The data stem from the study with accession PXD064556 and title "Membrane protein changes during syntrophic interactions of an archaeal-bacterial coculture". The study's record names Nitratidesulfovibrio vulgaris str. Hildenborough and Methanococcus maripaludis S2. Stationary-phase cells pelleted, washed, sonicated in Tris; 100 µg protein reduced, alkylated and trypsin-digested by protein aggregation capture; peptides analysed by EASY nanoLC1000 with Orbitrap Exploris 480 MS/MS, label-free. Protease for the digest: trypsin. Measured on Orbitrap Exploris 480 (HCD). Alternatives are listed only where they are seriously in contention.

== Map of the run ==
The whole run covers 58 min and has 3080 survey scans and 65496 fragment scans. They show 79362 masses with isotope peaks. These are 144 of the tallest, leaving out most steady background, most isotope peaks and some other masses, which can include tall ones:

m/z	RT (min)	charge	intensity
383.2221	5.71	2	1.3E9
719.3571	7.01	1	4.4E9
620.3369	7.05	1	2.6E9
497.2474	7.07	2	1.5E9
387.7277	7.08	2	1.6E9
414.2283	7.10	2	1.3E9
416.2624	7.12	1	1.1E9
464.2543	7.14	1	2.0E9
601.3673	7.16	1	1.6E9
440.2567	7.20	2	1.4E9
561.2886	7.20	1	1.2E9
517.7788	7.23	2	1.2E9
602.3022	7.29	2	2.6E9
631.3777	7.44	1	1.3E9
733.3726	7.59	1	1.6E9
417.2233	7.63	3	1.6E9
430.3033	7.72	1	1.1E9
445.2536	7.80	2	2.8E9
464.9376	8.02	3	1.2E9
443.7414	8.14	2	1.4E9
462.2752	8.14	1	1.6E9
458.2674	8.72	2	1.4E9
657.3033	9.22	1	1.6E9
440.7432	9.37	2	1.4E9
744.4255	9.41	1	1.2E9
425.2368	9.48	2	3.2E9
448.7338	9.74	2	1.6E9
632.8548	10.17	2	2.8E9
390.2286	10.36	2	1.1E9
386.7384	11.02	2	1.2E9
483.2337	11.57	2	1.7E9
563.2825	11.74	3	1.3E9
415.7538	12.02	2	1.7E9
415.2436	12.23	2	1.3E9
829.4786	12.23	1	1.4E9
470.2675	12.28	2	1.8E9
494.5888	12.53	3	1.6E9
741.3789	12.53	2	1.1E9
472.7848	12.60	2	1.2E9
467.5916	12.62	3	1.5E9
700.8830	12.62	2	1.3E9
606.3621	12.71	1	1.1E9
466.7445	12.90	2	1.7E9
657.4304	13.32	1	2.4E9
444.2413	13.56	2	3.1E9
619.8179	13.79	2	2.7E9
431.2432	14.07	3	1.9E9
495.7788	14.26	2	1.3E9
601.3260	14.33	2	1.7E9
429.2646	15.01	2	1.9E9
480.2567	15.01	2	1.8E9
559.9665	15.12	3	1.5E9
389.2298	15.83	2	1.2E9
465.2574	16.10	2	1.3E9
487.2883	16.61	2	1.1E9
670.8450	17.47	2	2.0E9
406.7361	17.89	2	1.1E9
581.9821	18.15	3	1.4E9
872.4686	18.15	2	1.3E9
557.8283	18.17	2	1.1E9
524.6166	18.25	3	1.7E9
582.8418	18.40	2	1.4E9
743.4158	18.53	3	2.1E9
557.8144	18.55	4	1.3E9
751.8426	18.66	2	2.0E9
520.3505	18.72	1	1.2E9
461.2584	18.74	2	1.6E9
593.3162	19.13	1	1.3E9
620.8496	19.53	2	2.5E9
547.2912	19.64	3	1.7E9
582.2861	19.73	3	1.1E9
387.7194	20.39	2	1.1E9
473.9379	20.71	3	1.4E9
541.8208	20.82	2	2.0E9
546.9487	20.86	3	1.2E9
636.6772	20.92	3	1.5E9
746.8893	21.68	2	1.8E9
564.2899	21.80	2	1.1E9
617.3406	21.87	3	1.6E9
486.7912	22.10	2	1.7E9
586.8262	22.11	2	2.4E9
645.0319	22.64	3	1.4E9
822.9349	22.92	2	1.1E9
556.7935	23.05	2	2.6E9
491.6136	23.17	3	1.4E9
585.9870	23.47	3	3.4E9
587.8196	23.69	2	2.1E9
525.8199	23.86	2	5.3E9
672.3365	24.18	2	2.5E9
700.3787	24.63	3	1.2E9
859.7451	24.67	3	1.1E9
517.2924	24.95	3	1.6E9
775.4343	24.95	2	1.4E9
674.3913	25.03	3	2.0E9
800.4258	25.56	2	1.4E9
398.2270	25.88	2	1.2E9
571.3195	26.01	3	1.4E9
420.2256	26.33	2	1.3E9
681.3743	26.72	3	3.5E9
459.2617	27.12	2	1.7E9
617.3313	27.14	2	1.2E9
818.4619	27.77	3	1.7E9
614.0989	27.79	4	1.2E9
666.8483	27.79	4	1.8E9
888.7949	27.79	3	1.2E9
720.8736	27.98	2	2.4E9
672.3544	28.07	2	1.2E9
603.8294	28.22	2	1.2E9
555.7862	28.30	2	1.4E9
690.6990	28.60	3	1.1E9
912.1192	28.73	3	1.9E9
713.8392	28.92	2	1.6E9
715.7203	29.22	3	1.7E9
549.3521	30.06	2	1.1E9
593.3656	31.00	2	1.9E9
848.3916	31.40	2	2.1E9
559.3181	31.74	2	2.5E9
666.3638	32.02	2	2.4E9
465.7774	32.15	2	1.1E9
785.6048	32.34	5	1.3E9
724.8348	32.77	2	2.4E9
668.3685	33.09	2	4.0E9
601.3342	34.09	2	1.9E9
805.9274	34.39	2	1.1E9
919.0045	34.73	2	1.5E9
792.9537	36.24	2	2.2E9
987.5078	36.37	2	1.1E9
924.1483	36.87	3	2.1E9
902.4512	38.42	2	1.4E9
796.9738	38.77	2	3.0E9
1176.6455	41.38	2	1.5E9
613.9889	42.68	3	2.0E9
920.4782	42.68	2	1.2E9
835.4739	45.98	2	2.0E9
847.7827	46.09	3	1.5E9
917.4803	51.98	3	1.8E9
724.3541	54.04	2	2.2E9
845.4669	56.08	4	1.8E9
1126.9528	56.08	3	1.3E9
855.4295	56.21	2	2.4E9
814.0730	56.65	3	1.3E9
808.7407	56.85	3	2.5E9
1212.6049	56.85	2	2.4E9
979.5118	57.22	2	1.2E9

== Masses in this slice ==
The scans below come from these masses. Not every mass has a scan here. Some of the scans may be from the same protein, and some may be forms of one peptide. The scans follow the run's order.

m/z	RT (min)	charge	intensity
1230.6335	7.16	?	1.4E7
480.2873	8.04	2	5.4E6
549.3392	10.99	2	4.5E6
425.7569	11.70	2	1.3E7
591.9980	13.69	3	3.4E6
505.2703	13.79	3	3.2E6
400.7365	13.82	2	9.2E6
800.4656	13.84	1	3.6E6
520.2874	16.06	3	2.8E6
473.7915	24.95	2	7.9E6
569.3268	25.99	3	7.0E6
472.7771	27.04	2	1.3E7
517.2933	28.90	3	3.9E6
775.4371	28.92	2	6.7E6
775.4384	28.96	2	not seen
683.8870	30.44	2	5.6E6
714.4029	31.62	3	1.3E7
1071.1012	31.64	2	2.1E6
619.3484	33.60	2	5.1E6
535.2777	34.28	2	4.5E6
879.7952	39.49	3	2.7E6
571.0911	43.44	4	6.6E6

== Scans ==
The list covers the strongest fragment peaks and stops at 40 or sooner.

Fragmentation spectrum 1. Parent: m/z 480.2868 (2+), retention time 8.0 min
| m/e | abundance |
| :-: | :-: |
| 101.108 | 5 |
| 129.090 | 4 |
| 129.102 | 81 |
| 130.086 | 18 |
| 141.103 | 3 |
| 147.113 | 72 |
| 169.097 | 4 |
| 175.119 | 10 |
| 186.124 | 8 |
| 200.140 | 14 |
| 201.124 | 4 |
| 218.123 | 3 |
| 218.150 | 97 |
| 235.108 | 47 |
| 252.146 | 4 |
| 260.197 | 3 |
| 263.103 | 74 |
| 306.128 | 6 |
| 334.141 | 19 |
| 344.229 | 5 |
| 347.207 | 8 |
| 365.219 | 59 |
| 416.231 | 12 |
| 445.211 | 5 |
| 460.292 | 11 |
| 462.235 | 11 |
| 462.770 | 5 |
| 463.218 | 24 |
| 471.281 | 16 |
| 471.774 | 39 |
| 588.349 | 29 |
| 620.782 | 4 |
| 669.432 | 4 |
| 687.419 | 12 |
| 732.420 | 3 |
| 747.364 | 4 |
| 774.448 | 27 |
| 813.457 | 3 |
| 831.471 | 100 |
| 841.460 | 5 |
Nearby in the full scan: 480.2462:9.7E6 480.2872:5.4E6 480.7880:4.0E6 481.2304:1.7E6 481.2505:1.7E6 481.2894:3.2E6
Peptide: KGSVQITAR (confidence 99%)
Protein: DNA replication protein MCM family putative (MMP0030, Q6M187)
What each peak is: {"831.471": "y8", "471.774": "p-NH3++", "588.349": "y5", "774.448": "y7", "471.281": "p-H2O++", "687.419": "y6", "460.292": "y4", "175.119": "y1", "186.124": "b2", "347.207": "y3", "101.108": "a1", "169.097": "b2-NH3", "813.457": "y8-H2O"}

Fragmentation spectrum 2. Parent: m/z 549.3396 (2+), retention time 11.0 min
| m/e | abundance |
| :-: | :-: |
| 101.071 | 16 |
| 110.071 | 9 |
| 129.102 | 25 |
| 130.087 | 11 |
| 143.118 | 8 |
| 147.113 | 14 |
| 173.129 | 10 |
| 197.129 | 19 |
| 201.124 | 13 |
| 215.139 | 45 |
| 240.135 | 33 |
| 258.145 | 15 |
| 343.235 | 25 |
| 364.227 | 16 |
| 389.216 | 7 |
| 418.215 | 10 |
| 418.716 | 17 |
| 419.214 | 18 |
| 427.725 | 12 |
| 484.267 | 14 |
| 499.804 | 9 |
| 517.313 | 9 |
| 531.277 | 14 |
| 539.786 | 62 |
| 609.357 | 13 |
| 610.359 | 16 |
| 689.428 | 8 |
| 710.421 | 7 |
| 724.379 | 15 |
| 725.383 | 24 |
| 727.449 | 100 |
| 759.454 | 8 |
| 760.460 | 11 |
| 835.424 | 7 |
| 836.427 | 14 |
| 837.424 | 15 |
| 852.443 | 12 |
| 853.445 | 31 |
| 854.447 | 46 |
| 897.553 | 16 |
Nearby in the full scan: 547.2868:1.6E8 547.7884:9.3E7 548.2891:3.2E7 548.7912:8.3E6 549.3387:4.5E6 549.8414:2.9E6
Peptide: VTGIPIKNQK (confidence 99%)
Protein: DNA replication protein MCM family putative (MMP0030, Q6M187)
What each peak is: {"727.449": "y6", "240.135": "b3-H2O", "129.102": "y1-H2O", "364.227": "y6++", "897.553": "y8", "101.071": "Imm-Q", "258.145": "b3", "147.113": "y1", "201.124": "b2", "130.087": "y1-NH3", "173.129": "a2", "499.804": "y9++", "517.313": "y4", "389.216": "y3", "710.421": "y6-NH3"}

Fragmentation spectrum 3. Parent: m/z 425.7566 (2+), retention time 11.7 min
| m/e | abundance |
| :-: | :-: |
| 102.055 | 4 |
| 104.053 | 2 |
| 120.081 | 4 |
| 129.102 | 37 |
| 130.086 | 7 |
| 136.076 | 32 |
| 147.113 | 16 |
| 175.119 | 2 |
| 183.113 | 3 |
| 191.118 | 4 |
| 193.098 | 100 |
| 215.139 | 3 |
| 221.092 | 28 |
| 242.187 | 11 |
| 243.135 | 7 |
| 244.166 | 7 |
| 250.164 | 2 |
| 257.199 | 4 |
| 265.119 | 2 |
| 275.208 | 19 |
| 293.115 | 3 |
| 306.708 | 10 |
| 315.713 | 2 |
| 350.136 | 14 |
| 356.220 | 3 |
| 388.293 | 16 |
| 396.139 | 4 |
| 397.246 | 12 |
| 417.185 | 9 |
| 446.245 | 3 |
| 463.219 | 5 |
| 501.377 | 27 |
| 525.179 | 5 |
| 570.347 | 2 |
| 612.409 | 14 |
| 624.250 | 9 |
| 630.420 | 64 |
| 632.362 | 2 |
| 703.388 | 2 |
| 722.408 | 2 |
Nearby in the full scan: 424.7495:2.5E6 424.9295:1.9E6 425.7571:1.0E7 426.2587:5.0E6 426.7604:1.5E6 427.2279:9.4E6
Peptide: GYEIIKK (confidence 99%)
Protein: DNA replication protein MCM family putative (MMP0030, Q6M187)
What each peak is: {"193.098": "a2", "630.420": "y5", "129.102": "y1-H2O", "136.076": "Imm-Y", "221.092": "b2", "501.377": "y4", "275.208": "y2", "147.113": "y1", "388.293": "y3", "612.409": "y5-H2O", "350.136": "b3", "397.246": "y6++", "242.187": "internal IK", "306.708": "y5-H2O++", "243.135": "internal EI", "130.086": "y1-NH3", "463.219": "b4", "102.055": "Imm-E", "257.199": "y2-H2O", "293.115": "internal YE", "215.139": "internal EI-CO", "356.220": "internal EII", "315.713": "y5++", "265.119": "internal YE-CO"}

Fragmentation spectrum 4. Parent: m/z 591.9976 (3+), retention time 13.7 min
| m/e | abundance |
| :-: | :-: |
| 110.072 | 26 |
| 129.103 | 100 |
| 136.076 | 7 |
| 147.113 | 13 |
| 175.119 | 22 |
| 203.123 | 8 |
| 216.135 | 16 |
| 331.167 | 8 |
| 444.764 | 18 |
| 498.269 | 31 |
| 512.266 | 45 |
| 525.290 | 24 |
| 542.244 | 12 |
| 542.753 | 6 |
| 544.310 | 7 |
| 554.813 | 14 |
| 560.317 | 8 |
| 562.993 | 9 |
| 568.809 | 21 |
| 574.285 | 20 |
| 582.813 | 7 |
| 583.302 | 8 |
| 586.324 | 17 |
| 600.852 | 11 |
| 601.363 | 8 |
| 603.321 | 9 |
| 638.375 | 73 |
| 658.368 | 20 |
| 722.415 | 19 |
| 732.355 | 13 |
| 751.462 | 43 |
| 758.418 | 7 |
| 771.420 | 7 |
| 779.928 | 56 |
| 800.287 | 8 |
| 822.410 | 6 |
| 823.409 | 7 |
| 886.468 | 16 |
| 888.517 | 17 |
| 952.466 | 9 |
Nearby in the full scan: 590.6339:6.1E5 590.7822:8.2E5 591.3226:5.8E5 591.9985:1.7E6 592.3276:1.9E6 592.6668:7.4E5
Peptide: SKDKDIAQHIINVHR (confidence 99%)
Protein: DNA replication protein MCM family putative (MMP0030, Q6M187)
What each peak is: {"638.375": "y5", "779.928": "y13++", "512.266": "b9++", "751.462": "y6", "110.072": "Imm-H", "525.290": "y4", "175.119": "y1", "568.809": "b10++", "658.368": "y11++", "574.285": "b5", "722.415": "y12++", "444.764": "y7++", "888.517": "y7", "586.324": "p-NH3+++", "886.468": "b8", "216.135": "b2", "600.852": "y10++", "771.420": "y13-NH3++", "544.310": "y9++"}

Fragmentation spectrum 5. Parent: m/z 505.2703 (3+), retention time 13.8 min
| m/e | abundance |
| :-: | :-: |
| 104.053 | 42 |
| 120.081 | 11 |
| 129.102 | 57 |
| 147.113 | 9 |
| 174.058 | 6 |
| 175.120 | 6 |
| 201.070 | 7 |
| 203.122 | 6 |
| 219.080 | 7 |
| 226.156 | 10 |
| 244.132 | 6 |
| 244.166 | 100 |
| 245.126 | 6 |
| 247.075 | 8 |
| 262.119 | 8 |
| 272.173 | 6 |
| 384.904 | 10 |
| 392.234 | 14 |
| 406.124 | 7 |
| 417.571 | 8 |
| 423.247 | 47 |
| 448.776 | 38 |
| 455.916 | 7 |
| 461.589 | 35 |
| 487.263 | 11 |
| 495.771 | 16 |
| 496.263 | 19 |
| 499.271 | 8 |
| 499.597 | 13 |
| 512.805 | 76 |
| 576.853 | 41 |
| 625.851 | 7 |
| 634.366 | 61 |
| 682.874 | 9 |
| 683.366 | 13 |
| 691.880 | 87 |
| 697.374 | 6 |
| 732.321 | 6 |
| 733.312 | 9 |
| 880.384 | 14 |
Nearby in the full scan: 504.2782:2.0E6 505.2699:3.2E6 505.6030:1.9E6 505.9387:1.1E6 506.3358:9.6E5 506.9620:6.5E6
Peptide: MDDKQIQNIRPR (confidence 99%)
Protein: DNA replication protein MCM family putative (MMP0030, Q6M187)
What each peak is: {"691.880": "y11++", "512.805": "y8++", "634.366": "y10++", "423.247": "y10+++", "104.053": "Imm-M", "576.853": "y9++", "448.776": "y7++", "461.589": "y11+++", "392.234": "y6++", "499.597": "p-NH3+++", "683.366": "y11-NH3++", "384.904": "y9+++", "682.874": "y11-H2O++", "499.271": "p-H2O+++", "247.075": "b2", "625.851": "y10-NH3++", "219.080": "a2", "244.132": "internal DK", "272.173": "y2", "175.120": "y1"}

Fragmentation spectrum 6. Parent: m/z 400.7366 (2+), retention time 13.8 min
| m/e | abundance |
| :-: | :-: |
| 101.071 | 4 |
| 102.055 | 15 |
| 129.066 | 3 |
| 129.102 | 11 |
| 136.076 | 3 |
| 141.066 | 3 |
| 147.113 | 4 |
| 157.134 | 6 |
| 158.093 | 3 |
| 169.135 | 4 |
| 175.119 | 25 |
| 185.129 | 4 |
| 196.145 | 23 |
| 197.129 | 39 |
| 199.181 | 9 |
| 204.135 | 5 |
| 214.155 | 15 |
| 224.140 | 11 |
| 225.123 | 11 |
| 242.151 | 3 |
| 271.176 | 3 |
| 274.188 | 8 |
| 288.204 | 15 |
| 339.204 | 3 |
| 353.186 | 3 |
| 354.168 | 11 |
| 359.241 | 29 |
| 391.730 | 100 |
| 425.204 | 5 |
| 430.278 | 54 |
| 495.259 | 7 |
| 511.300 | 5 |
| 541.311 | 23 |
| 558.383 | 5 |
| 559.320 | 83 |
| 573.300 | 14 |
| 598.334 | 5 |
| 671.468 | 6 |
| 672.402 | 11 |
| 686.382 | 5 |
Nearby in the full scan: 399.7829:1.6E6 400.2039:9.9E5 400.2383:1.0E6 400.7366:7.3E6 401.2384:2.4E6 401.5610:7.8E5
Peptide: QLEAAIR (confidence 99%)
Protein: DNA replication protein MCM family putative (MMP0030, Q6M187)
What each peak is: {"391.730": "p-H2O++", "559.320": "y5", "430.278": "y4", "359.241": "y3", "175.119": "y1", "541.311": "y5-H2O", "102.055": "Imm-E", "214.155": "a2", "288.204": "y2", "672.402": "y6", "224.140": "b2-H2O", "225.123": "b2-NH3", "354.168": "b3-NH3", "495.259": "b5-H2O", "157.134": "internal AI-CO", "425.204": "b4-NH3", "101.071": "a1", "185.129": "internal AI", "242.151": "b2", "353.186": "b3-H2O", "158.093": "y1-NH3", "271.176": "y2-NH3"}

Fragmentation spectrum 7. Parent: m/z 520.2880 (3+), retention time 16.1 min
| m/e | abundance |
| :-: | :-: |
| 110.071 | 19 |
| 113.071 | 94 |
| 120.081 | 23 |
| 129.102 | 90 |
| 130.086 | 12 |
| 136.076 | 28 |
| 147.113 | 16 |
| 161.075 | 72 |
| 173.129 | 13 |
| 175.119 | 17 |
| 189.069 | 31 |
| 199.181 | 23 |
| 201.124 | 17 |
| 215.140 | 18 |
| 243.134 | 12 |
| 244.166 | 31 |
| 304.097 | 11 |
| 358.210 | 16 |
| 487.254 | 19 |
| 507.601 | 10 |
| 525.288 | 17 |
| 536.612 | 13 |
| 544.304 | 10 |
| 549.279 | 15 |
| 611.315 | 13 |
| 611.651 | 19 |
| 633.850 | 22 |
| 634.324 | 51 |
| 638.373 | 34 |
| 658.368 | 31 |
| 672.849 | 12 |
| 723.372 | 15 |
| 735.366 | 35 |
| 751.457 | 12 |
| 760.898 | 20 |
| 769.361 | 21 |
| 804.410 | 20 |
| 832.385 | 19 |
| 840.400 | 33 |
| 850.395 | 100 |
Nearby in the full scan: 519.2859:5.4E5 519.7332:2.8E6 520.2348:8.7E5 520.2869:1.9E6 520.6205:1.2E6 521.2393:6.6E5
Relative to scan 4, the neutral mass is about 215.13 Da lighter. Shared peaks include that scan's y1, y4, y5, y6, y9++ and y11++.
Peptide: DKDIAQHIINVHR (confidence 90%)
Protein: DNA replication protein MCM family putative (MMP0030, Q6M187)
What each peak is: {"638.373": "y5", "658.368": "y11++", "110.071": "Imm-H", "525.288": "y4", "175.119": "y1", "751.457": "y6", "544.304": "y9++"}
Looks chimeric with: GMDTFENPK/2 at m/z 519.73, with y1 147.113, b2 189.069, y2 244.166, b3 304.097, y3 358.210, y4 487.254, y6 735.366, y7 850.395

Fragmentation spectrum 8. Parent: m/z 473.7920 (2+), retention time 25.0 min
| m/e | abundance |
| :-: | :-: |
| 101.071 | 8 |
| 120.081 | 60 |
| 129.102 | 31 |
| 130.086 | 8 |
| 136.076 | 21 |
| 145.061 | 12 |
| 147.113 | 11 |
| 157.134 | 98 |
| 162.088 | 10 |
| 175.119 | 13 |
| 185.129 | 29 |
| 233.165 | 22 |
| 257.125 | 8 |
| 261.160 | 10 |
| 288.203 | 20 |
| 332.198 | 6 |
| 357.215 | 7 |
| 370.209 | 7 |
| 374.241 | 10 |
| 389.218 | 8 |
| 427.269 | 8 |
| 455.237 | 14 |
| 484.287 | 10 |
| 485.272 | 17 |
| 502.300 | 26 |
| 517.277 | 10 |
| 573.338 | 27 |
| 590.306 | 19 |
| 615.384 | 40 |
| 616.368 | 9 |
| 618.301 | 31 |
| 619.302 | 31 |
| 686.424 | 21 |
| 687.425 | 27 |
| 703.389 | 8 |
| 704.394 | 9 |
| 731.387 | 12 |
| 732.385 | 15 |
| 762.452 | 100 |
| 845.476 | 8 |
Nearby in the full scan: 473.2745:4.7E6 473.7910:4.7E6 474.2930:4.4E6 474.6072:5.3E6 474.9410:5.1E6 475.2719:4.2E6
Peptide: AIFLQQVK (confidence 99%)
Protein: DNA replication protein MCM family putative (MMP0030, Q6M187)
What each peak is: {"762.452": "y6", "157.134": "a2", "120.081": "Imm-F", "615.384": "y5", "129.102": "y1-H2O", "185.129": "b2", "573.338": "b5", "502.300": "y4", "233.165": "internal IF-CO", "485.272": "y4-NH3", "147.113": "y1", "517.277": "internal FLQQ", "374.241": "y3", "484.287": "y4-H2O", "261.160": "internal IF", "389.218": "internal FLQ", "427.269": "b4-H2O", "257.125": "internal QQ", "130.086": "y1-NH3", "101.071": "Imm-Q", "370.209": "internal LQQ", "357.215": "y3-NH3", "332.198": "b3"}

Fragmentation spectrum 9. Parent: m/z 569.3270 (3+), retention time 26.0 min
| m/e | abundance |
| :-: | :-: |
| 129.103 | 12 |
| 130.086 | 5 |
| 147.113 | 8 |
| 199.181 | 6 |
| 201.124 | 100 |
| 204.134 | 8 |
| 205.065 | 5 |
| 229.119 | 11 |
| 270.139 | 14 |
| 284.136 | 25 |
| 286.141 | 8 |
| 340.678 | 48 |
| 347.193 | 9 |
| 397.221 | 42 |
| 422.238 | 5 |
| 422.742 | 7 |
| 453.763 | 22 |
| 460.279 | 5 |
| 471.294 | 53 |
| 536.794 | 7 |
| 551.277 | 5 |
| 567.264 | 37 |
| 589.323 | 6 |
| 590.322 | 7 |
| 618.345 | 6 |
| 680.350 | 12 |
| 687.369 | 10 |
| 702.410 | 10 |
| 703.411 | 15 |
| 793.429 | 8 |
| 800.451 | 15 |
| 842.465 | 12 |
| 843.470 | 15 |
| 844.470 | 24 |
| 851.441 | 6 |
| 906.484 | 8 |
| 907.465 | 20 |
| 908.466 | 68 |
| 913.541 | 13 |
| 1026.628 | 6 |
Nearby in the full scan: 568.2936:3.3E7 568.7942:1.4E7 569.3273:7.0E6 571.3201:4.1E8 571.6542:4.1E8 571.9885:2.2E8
Peptide: RADSHLLLITDPGIGK (confidence 99%)
Protein: DNA replication protein MCM family putative (MMP0030, Q6M187)
What each peak is: {"471.294": "y5", "340.678": "b6++", "397.221": "b7++", "567.264": "b5", "284.136": "b5++", "453.763": "b8++", "800.451": "y8", "913.541": "y9", "129.103": "y1-H2O", "680.350": "b6", "687.369": "y7", "147.113": "y1", "793.429": "b7", "204.134": "y2", "1026.628": "y10", "618.345": "b11++", "130.086": "y1-NH3"}
Looks chimeric with: DIGM[+15.9949]LELAEK/2 at m/z 567.79, with b2 229.119, b3 286.141, y3 347.193, y4 460.279, y5 589.323, y6 702.410

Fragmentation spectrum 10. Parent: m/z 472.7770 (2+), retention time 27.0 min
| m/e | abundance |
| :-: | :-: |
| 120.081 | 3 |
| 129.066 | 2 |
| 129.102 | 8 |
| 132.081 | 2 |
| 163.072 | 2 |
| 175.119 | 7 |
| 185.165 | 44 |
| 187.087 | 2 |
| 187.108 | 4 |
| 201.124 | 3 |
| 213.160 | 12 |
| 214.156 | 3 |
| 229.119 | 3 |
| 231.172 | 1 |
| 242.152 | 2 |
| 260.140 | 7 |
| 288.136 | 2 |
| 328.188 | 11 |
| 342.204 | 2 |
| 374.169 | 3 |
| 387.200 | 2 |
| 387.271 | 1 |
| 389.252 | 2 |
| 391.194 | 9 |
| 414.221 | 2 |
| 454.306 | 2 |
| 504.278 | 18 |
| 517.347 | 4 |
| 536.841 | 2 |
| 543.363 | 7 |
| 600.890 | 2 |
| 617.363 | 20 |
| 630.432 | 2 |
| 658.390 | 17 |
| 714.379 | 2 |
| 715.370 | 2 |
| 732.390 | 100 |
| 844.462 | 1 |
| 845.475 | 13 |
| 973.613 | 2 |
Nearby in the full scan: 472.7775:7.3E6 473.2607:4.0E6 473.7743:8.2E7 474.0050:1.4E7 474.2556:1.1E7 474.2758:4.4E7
Peptide: VIDILSER (confidence 99%)
Protein: DNA replication protein MCM family putative (MMP0030, Q6M187)
What each peak is: {"732.390": "y6", "185.165": "a2", "617.363": "y5", "504.278": "y4", "845.475": "y7", "213.160": "b2", "328.188": "b3", "391.194": "y3", "175.119": "y1", "229.119": "internal ID", "201.124": "internal LS", "374.169": "y3-NH3", "715.370": "y6-NH3", "342.204": "internal IDI", "714.379": "y6-H2O"}

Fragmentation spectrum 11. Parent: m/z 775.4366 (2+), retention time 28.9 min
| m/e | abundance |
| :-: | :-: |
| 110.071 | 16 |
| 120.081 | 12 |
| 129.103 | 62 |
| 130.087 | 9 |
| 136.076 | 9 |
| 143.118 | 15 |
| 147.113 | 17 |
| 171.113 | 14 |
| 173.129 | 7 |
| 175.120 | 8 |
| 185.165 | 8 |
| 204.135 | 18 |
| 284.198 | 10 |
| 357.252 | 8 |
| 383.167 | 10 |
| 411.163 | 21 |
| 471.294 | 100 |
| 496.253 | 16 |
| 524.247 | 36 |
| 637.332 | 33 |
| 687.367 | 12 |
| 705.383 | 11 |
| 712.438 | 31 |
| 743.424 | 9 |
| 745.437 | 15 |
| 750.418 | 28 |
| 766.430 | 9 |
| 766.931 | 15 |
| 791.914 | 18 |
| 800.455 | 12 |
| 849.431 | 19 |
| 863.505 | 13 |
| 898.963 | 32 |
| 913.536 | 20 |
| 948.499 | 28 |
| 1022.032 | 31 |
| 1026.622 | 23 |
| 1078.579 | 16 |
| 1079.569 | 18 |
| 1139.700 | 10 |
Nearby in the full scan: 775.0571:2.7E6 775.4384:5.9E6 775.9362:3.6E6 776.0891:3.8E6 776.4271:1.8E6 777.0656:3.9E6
Against scan 9, the neutral mass is about 156.10 Da lighter. The peaks in common include scan 9's y1, y2, y5, y7, y8, y9 and y10. Shifted by that mass: that scan's b5 to 411.163 (b4 here), b6 to 524.247 (b5 here), b7 to 637.332 (b6 here).
Peptide: ADSHLLLITDPGIGK (confidence 99%)
Protein: DNA replication protein MCM family putative (MMP0030, Q6M187)
What each peak is: {"471.294": "y5", "129.103": "y1-H2O", "524.247": "b5", "637.332": "b6", "750.418": "b7", "1026.622": "y10", "411.163": "b4", "913.536": "y9", "204.135": "y2", "1079.569": "b10", "147.113": "y1", "110.071": "Imm-H", "496.253": "a5", "143.118": "internal GI-CO", "766.931": "p-H2O++ iso1", "171.113": "internal GI", "863.505": "b8", "687.367": "y7", "800.455": "y8", "383.167": "a4", "1139.700": "y11", "766.430": "p-H2O++", "130.087": "y1-NH3"}

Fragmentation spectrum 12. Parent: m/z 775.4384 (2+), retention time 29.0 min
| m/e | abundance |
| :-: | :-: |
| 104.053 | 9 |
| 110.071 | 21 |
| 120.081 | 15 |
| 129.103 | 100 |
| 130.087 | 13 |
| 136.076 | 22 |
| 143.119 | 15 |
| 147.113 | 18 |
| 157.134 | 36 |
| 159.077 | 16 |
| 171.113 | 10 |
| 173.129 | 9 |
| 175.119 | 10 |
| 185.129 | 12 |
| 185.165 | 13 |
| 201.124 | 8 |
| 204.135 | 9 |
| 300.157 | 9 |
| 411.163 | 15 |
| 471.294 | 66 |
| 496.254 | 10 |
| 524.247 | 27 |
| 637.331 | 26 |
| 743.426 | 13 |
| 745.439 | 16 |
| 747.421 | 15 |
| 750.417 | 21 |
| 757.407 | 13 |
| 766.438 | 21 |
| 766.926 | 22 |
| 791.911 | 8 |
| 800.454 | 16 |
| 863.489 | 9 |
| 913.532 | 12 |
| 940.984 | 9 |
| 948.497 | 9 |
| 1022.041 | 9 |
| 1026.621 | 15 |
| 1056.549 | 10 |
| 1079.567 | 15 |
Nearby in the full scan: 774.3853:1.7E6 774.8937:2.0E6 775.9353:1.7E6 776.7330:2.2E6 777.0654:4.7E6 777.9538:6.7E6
Same precursor as scan 11 and at about the same time. The peaks in common include scan 11's b7, b10, y1, y2, y5, y8, y9 and y10.
Peptide: ADSHLLLITDPGIGK (confidence 99%)
Protein: DNA replication protein MCM family putative (MMP0030, Q6M187)
What each peak is: {"129.103": "y1-H2O", "471.294": "y5", "524.247": "b5", "637.331": "b6", "766.926": "p-NH3++", "750.417": "b7", "110.071": "Imm-H", "147.113": "y1", "159.077": "a2", "800.454": "y8", "1026.621": "y10", "1079.567": "b10", "411.163": "b4", "143.119": "internal GI-CO", "130.087": "y1-NH3", "913.532": "y9", "496.254": "a5", "171.113": "internal GI", "204.135": "y2"}

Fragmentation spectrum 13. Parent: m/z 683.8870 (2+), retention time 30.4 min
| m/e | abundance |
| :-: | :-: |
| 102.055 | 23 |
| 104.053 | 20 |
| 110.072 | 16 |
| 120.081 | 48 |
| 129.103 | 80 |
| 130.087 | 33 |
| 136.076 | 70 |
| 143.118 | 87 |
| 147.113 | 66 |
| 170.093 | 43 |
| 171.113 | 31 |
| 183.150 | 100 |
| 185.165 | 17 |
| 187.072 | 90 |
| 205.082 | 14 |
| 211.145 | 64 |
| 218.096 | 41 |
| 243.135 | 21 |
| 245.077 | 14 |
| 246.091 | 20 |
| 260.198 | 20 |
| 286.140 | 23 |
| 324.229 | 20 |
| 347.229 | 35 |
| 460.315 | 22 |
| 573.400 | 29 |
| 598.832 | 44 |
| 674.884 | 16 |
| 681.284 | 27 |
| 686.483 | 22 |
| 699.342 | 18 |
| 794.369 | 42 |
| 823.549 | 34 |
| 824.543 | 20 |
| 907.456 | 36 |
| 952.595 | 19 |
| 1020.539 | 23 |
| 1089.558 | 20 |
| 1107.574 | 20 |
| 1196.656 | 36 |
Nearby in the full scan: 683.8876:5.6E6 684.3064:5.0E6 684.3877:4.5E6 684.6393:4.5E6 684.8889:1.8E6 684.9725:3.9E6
Peptide: GIDEEHILLSIK (confidence 99%)
Protein: DNA replication protein MCM family putative (MMP0030, Q6M187)
What each peak is: {"143.118": "a2", "129.103": "y1-H2O", "147.113": "y1", "598.832": "y10++", "794.369": "b7", "907.456": "b8", "1196.656": "y10", "347.229": "y3", "823.549": "y7", "130.087": "y1-NH3", "171.113": "b2", "573.400": "y5", "681.284": "b6", "1020.539": "b9", "102.055": "Imm-E", "286.140": "b3", "686.483": "y6", "460.315": "y4", "1089.558": "b10-H2O", "1107.574": "b10", "260.198": "y2", "110.072": "Imm-H", "674.884": "p-H2O++", "245.077": "internal DE"}

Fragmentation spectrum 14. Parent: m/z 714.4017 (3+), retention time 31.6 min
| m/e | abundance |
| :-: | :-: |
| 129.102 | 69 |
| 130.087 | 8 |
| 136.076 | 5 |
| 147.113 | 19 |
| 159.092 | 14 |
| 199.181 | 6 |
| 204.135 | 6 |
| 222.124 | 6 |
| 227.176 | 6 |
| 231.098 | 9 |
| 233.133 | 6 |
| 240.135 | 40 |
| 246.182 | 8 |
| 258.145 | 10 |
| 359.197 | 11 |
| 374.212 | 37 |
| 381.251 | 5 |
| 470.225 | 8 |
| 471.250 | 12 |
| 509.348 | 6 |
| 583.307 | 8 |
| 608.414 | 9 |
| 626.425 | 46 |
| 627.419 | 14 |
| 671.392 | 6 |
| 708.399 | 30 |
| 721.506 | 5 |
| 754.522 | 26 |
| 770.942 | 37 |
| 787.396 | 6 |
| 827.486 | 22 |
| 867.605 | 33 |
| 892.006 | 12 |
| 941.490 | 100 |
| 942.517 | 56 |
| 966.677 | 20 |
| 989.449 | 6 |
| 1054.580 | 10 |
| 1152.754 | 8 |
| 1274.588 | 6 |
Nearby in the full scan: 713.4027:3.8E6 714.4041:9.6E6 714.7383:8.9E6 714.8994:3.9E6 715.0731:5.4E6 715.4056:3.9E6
Peptide: EKTEIGDDTWVIKPGLLVK (confidence 99%)
Protein: DNA replication protein MCM family putative (MMP0030, Q6M187)
What each peak is: {"129.102": "y1-H2O", "942.517": "y17++", "626.425": "y6", "240.135": "b2-H2O", "770.942": "y14++", "867.605": "y8", "708.399": "p-H2O+++", "754.522": "y7", "827.486": "y15++", "966.677": "y9", "147.113": "y1", "159.092": "Imm-W", "892.006": "y16++", "359.197": "b3", "258.145": "b2", "231.098": "internal TE", "1152.754": "y10", "583.307": "b5-H2O", "246.182": "y2", "130.087": "y1-NH3", "470.225": "b4-H2O", "671.392": "y18+++", "227.176": "internal LL", "199.181": "internal LL-CO", "1274.588": "b11", "989.449": "b9", "381.251": "internal PGLL"}

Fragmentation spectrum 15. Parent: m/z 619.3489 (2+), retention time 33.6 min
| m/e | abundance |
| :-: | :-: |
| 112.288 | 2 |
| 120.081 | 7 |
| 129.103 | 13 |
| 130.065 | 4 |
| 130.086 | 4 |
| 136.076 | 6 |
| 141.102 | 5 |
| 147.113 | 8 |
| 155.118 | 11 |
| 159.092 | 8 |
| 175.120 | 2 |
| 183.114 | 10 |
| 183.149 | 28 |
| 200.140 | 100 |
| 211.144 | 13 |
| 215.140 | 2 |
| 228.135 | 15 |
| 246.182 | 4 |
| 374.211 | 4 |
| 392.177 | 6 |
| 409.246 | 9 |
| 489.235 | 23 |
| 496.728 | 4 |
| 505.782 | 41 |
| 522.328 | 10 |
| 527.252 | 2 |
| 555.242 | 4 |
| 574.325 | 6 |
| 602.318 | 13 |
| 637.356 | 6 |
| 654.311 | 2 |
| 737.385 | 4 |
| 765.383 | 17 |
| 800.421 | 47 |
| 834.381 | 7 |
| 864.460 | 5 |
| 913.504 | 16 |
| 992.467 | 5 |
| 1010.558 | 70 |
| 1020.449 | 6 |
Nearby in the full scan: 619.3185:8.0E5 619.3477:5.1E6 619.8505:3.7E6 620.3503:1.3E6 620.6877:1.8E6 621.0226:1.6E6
Peptide: NIPIYDIYVK (confidence 99%)
Protein: DNA replication protein MCM family putative (MMP0030, Q6M187)
What each peak is: {"200.140": "a2", "1010.558": "y8", "800.421": "y6", "505.782": "y8++", "183.149": "internal IP-CO", "489.235": "internal PIYD", "765.383": "internal PIYDIY", "913.504": "y7", "228.135": "b2", "602.318": "internal PIYDI", "129.103": "y1-H2O", "211.144": "internal IP", "522.328": "y4", "409.246": "y3", "147.113": "y1", "637.356": "y5", "136.076": "Imm-Y", "374.211": "internal PIY", "555.242": "internal YDIY", "130.086": "y1-NH3", "246.182": "y2"}

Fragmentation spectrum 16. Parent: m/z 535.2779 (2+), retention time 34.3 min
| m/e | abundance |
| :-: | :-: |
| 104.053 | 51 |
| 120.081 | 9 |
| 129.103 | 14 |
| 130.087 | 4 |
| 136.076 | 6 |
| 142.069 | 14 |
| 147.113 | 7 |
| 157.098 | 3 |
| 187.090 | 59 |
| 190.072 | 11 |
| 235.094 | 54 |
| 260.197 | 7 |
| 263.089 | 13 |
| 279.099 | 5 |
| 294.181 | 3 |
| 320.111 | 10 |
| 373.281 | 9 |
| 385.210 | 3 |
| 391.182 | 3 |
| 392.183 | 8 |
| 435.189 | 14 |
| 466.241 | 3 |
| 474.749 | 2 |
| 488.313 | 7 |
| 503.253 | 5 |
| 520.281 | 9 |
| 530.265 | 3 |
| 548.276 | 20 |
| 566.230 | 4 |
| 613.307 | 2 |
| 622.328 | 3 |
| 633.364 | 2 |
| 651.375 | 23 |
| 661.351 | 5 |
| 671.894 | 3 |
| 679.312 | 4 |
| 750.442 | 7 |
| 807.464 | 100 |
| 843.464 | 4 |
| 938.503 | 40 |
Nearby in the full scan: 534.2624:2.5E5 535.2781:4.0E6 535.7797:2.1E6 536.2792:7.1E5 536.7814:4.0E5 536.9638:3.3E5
Peptide: MMGVYDLIK (confidence 99%)
Protein: DNA replication protein MCM family putative (MMP0030, Q6M187)
What each peak is: {"807.464": "y7", "235.094": "a2", "104.053": "Imm-M", "938.503": "y8", "651.375": "y5", "129.103": "y1-H2O", "435.189": "internal GVYD", "263.089": "b2", "320.111": "b3", "373.281": "y3", "392.183": "internal YDL", "488.313": "y4", "750.442": "y6", "147.113": "y1", "260.197": "y2", "136.076": "Imm-Y", "279.099": "internal YD", "130.087": "y1-NH3", "157.098": "internal GV", "633.364": "y5-H2O"}

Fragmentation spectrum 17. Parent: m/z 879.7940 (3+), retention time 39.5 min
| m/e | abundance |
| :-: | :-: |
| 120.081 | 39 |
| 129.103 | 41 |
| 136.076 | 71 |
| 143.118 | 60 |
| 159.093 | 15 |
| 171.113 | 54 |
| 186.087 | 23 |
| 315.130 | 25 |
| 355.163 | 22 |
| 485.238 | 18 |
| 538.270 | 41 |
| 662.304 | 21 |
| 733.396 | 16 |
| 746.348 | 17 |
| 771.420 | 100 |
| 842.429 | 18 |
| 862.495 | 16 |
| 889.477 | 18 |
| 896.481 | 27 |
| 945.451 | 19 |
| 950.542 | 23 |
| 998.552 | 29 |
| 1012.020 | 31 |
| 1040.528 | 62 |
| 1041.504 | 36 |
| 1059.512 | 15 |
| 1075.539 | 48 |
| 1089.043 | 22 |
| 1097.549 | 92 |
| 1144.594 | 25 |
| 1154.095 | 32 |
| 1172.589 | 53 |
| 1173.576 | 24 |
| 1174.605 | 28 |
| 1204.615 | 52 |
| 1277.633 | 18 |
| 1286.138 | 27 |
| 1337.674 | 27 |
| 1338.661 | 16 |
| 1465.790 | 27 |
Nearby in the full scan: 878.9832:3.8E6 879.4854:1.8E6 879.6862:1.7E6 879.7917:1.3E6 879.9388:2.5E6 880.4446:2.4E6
Peptide: WGRFDPNVSIPEQINIPAPMLSR (confidence 60%)
Protein: DNA replication protein MCM family putative (MMP0030, Q6M187), if the peptide is right
What each peak is: {"771.420": "y7", "1172.589": "b10", "120.081": "Imm-F", "1041.504": "b9-H2O", "998.552": "y9", "1465.790": "y13", "1144.594": "a10", "355.163": "internal PEQ", "662.304": "b5", "733.396": "y13++", "1059.512": "b9", "159.093": "Imm-W"}
Looks chimeric with: AVANEAGANFYTINGPEIMSKYVGETEENLRK/4 at m/z 879.68, with b2 171.113, b5 485.238, y7 889.477, b10 945.451, y9 1075.539, y10 1174.605, y11 1337.674

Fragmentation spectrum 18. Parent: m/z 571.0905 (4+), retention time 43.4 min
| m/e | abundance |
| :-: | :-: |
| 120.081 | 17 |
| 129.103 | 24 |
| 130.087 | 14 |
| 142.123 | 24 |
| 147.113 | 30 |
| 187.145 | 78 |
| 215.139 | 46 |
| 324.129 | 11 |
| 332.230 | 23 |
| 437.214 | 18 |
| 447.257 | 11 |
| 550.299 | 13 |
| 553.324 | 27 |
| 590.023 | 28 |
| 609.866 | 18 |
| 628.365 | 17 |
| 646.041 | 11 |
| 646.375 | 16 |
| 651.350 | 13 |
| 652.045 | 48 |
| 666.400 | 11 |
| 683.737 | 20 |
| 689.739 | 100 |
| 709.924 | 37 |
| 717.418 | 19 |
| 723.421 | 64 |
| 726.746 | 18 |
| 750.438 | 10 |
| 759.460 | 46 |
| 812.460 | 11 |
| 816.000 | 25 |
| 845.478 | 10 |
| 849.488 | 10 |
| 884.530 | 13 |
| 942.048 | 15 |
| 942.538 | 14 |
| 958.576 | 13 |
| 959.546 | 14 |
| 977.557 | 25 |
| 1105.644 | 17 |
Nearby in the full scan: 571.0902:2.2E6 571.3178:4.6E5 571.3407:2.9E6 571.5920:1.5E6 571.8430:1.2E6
Peptide: GKTHGKLVEIEGIIVM[+15.9949]ATKIK (confidence 60%); LTIADHLVSLLFIERLNGKK via the M+1 peak (confidence 5%)
Protein: a variant or close relative of DNA replication protein MCM family putative (MMP0030, Q6M187), if the peptide is right
What each peak is, assuming the first: {"147.113": "y1", "129.103": "y1-H2O", "609.866": "y11++", "130.087": "y1-NH3", "666.400": "y12++"}

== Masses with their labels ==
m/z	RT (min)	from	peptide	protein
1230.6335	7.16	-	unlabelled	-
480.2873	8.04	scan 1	KGSVQITAR	DNA replication protein MCM family putative (Q6M187)
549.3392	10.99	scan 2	VTGIPIKNQK	DNA replication protein MCM family putative (Q6M187)
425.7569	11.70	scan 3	GYEIIKK	DNA replication protein MCM family putative (Q6M187)
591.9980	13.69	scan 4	SKDKDIAQHIINVHR	DNA replication protein MCM family putative (Q6M187)
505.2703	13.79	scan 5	MDDKQIQNIRPR	DNA replication protein MCM family putative (Q6M187)
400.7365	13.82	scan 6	QLEAAIR	DNA replication protein MCM family putative (Q6M187)
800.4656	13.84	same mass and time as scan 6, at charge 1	QLEAAIR	DNA replication protein MCM family putative (Q6M187)
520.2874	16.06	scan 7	DKDIAQHIINVHR	DNA replication protein MCM family putative (Q6M187)
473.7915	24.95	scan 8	AIFLQQVK	DNA replication protein MCM family putative (Q6M187)
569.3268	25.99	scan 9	RADSHLLLITDPGIGK	DNA replication protein MCM family putative (Q6M187)
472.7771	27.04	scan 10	VIDILSER	DNA replication protein MCM family putative (Q6M187)
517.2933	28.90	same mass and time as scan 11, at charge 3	ADSHLLLITDPGIGK	DNA replication protein MCM family putative (Q6M187)
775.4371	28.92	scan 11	ADSHLLLITDPGIGK	DNA replication protein MCM family putative (Q6M187)
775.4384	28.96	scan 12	ADSHLLLITDPGIGK	DNA replication protein MCM family putative (Q6M187)
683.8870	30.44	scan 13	GIDEEHILLSIK	DNA replication protein MCM family putative (Q6M187)
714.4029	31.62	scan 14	EKTEIGDDTWVIKPGLLVK	DNA replication protein MCM family putative (Q6M187)
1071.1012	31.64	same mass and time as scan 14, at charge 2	EKTEIGDDTWVIKPGLLVK	DNA replication protein MCM family putative (Q6M187)
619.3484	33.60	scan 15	NIPIYDIYVK	DNA replication protein MCM family putative (Q6M187)
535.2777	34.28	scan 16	MMGVYDLIK	DNA replication protein MCM family putative (Q6M187)
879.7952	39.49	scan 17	WGRFDPNVSIPEQINIPAPMLSR (uncertain)	DNA replication protein MCM family putative (Q6M187), if the peptide is right
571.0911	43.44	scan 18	GKTHGKLVEIEGIIVM[+15.9949]ATKIK (uncertain)	a variant or close relative of DNA replication protein MCM family putative (Q6M187), if the peptide is right

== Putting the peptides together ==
- Scans 1, 2, 3, 4, 5, 6, 7, 8, 9, 10, 11, 12, 13, 14, 15 and 16: 15 peptides of DNA replication protein MCM family putative (MMP0030, Q6M187). These scans cover residues 1-12, 218-227, 230-239, 271-278, 285-299, 307-322, 355-373, 464-478, 537-552, 610-618 and 642-653 of its 672 residues. Scans 17 and 18 may belong here too.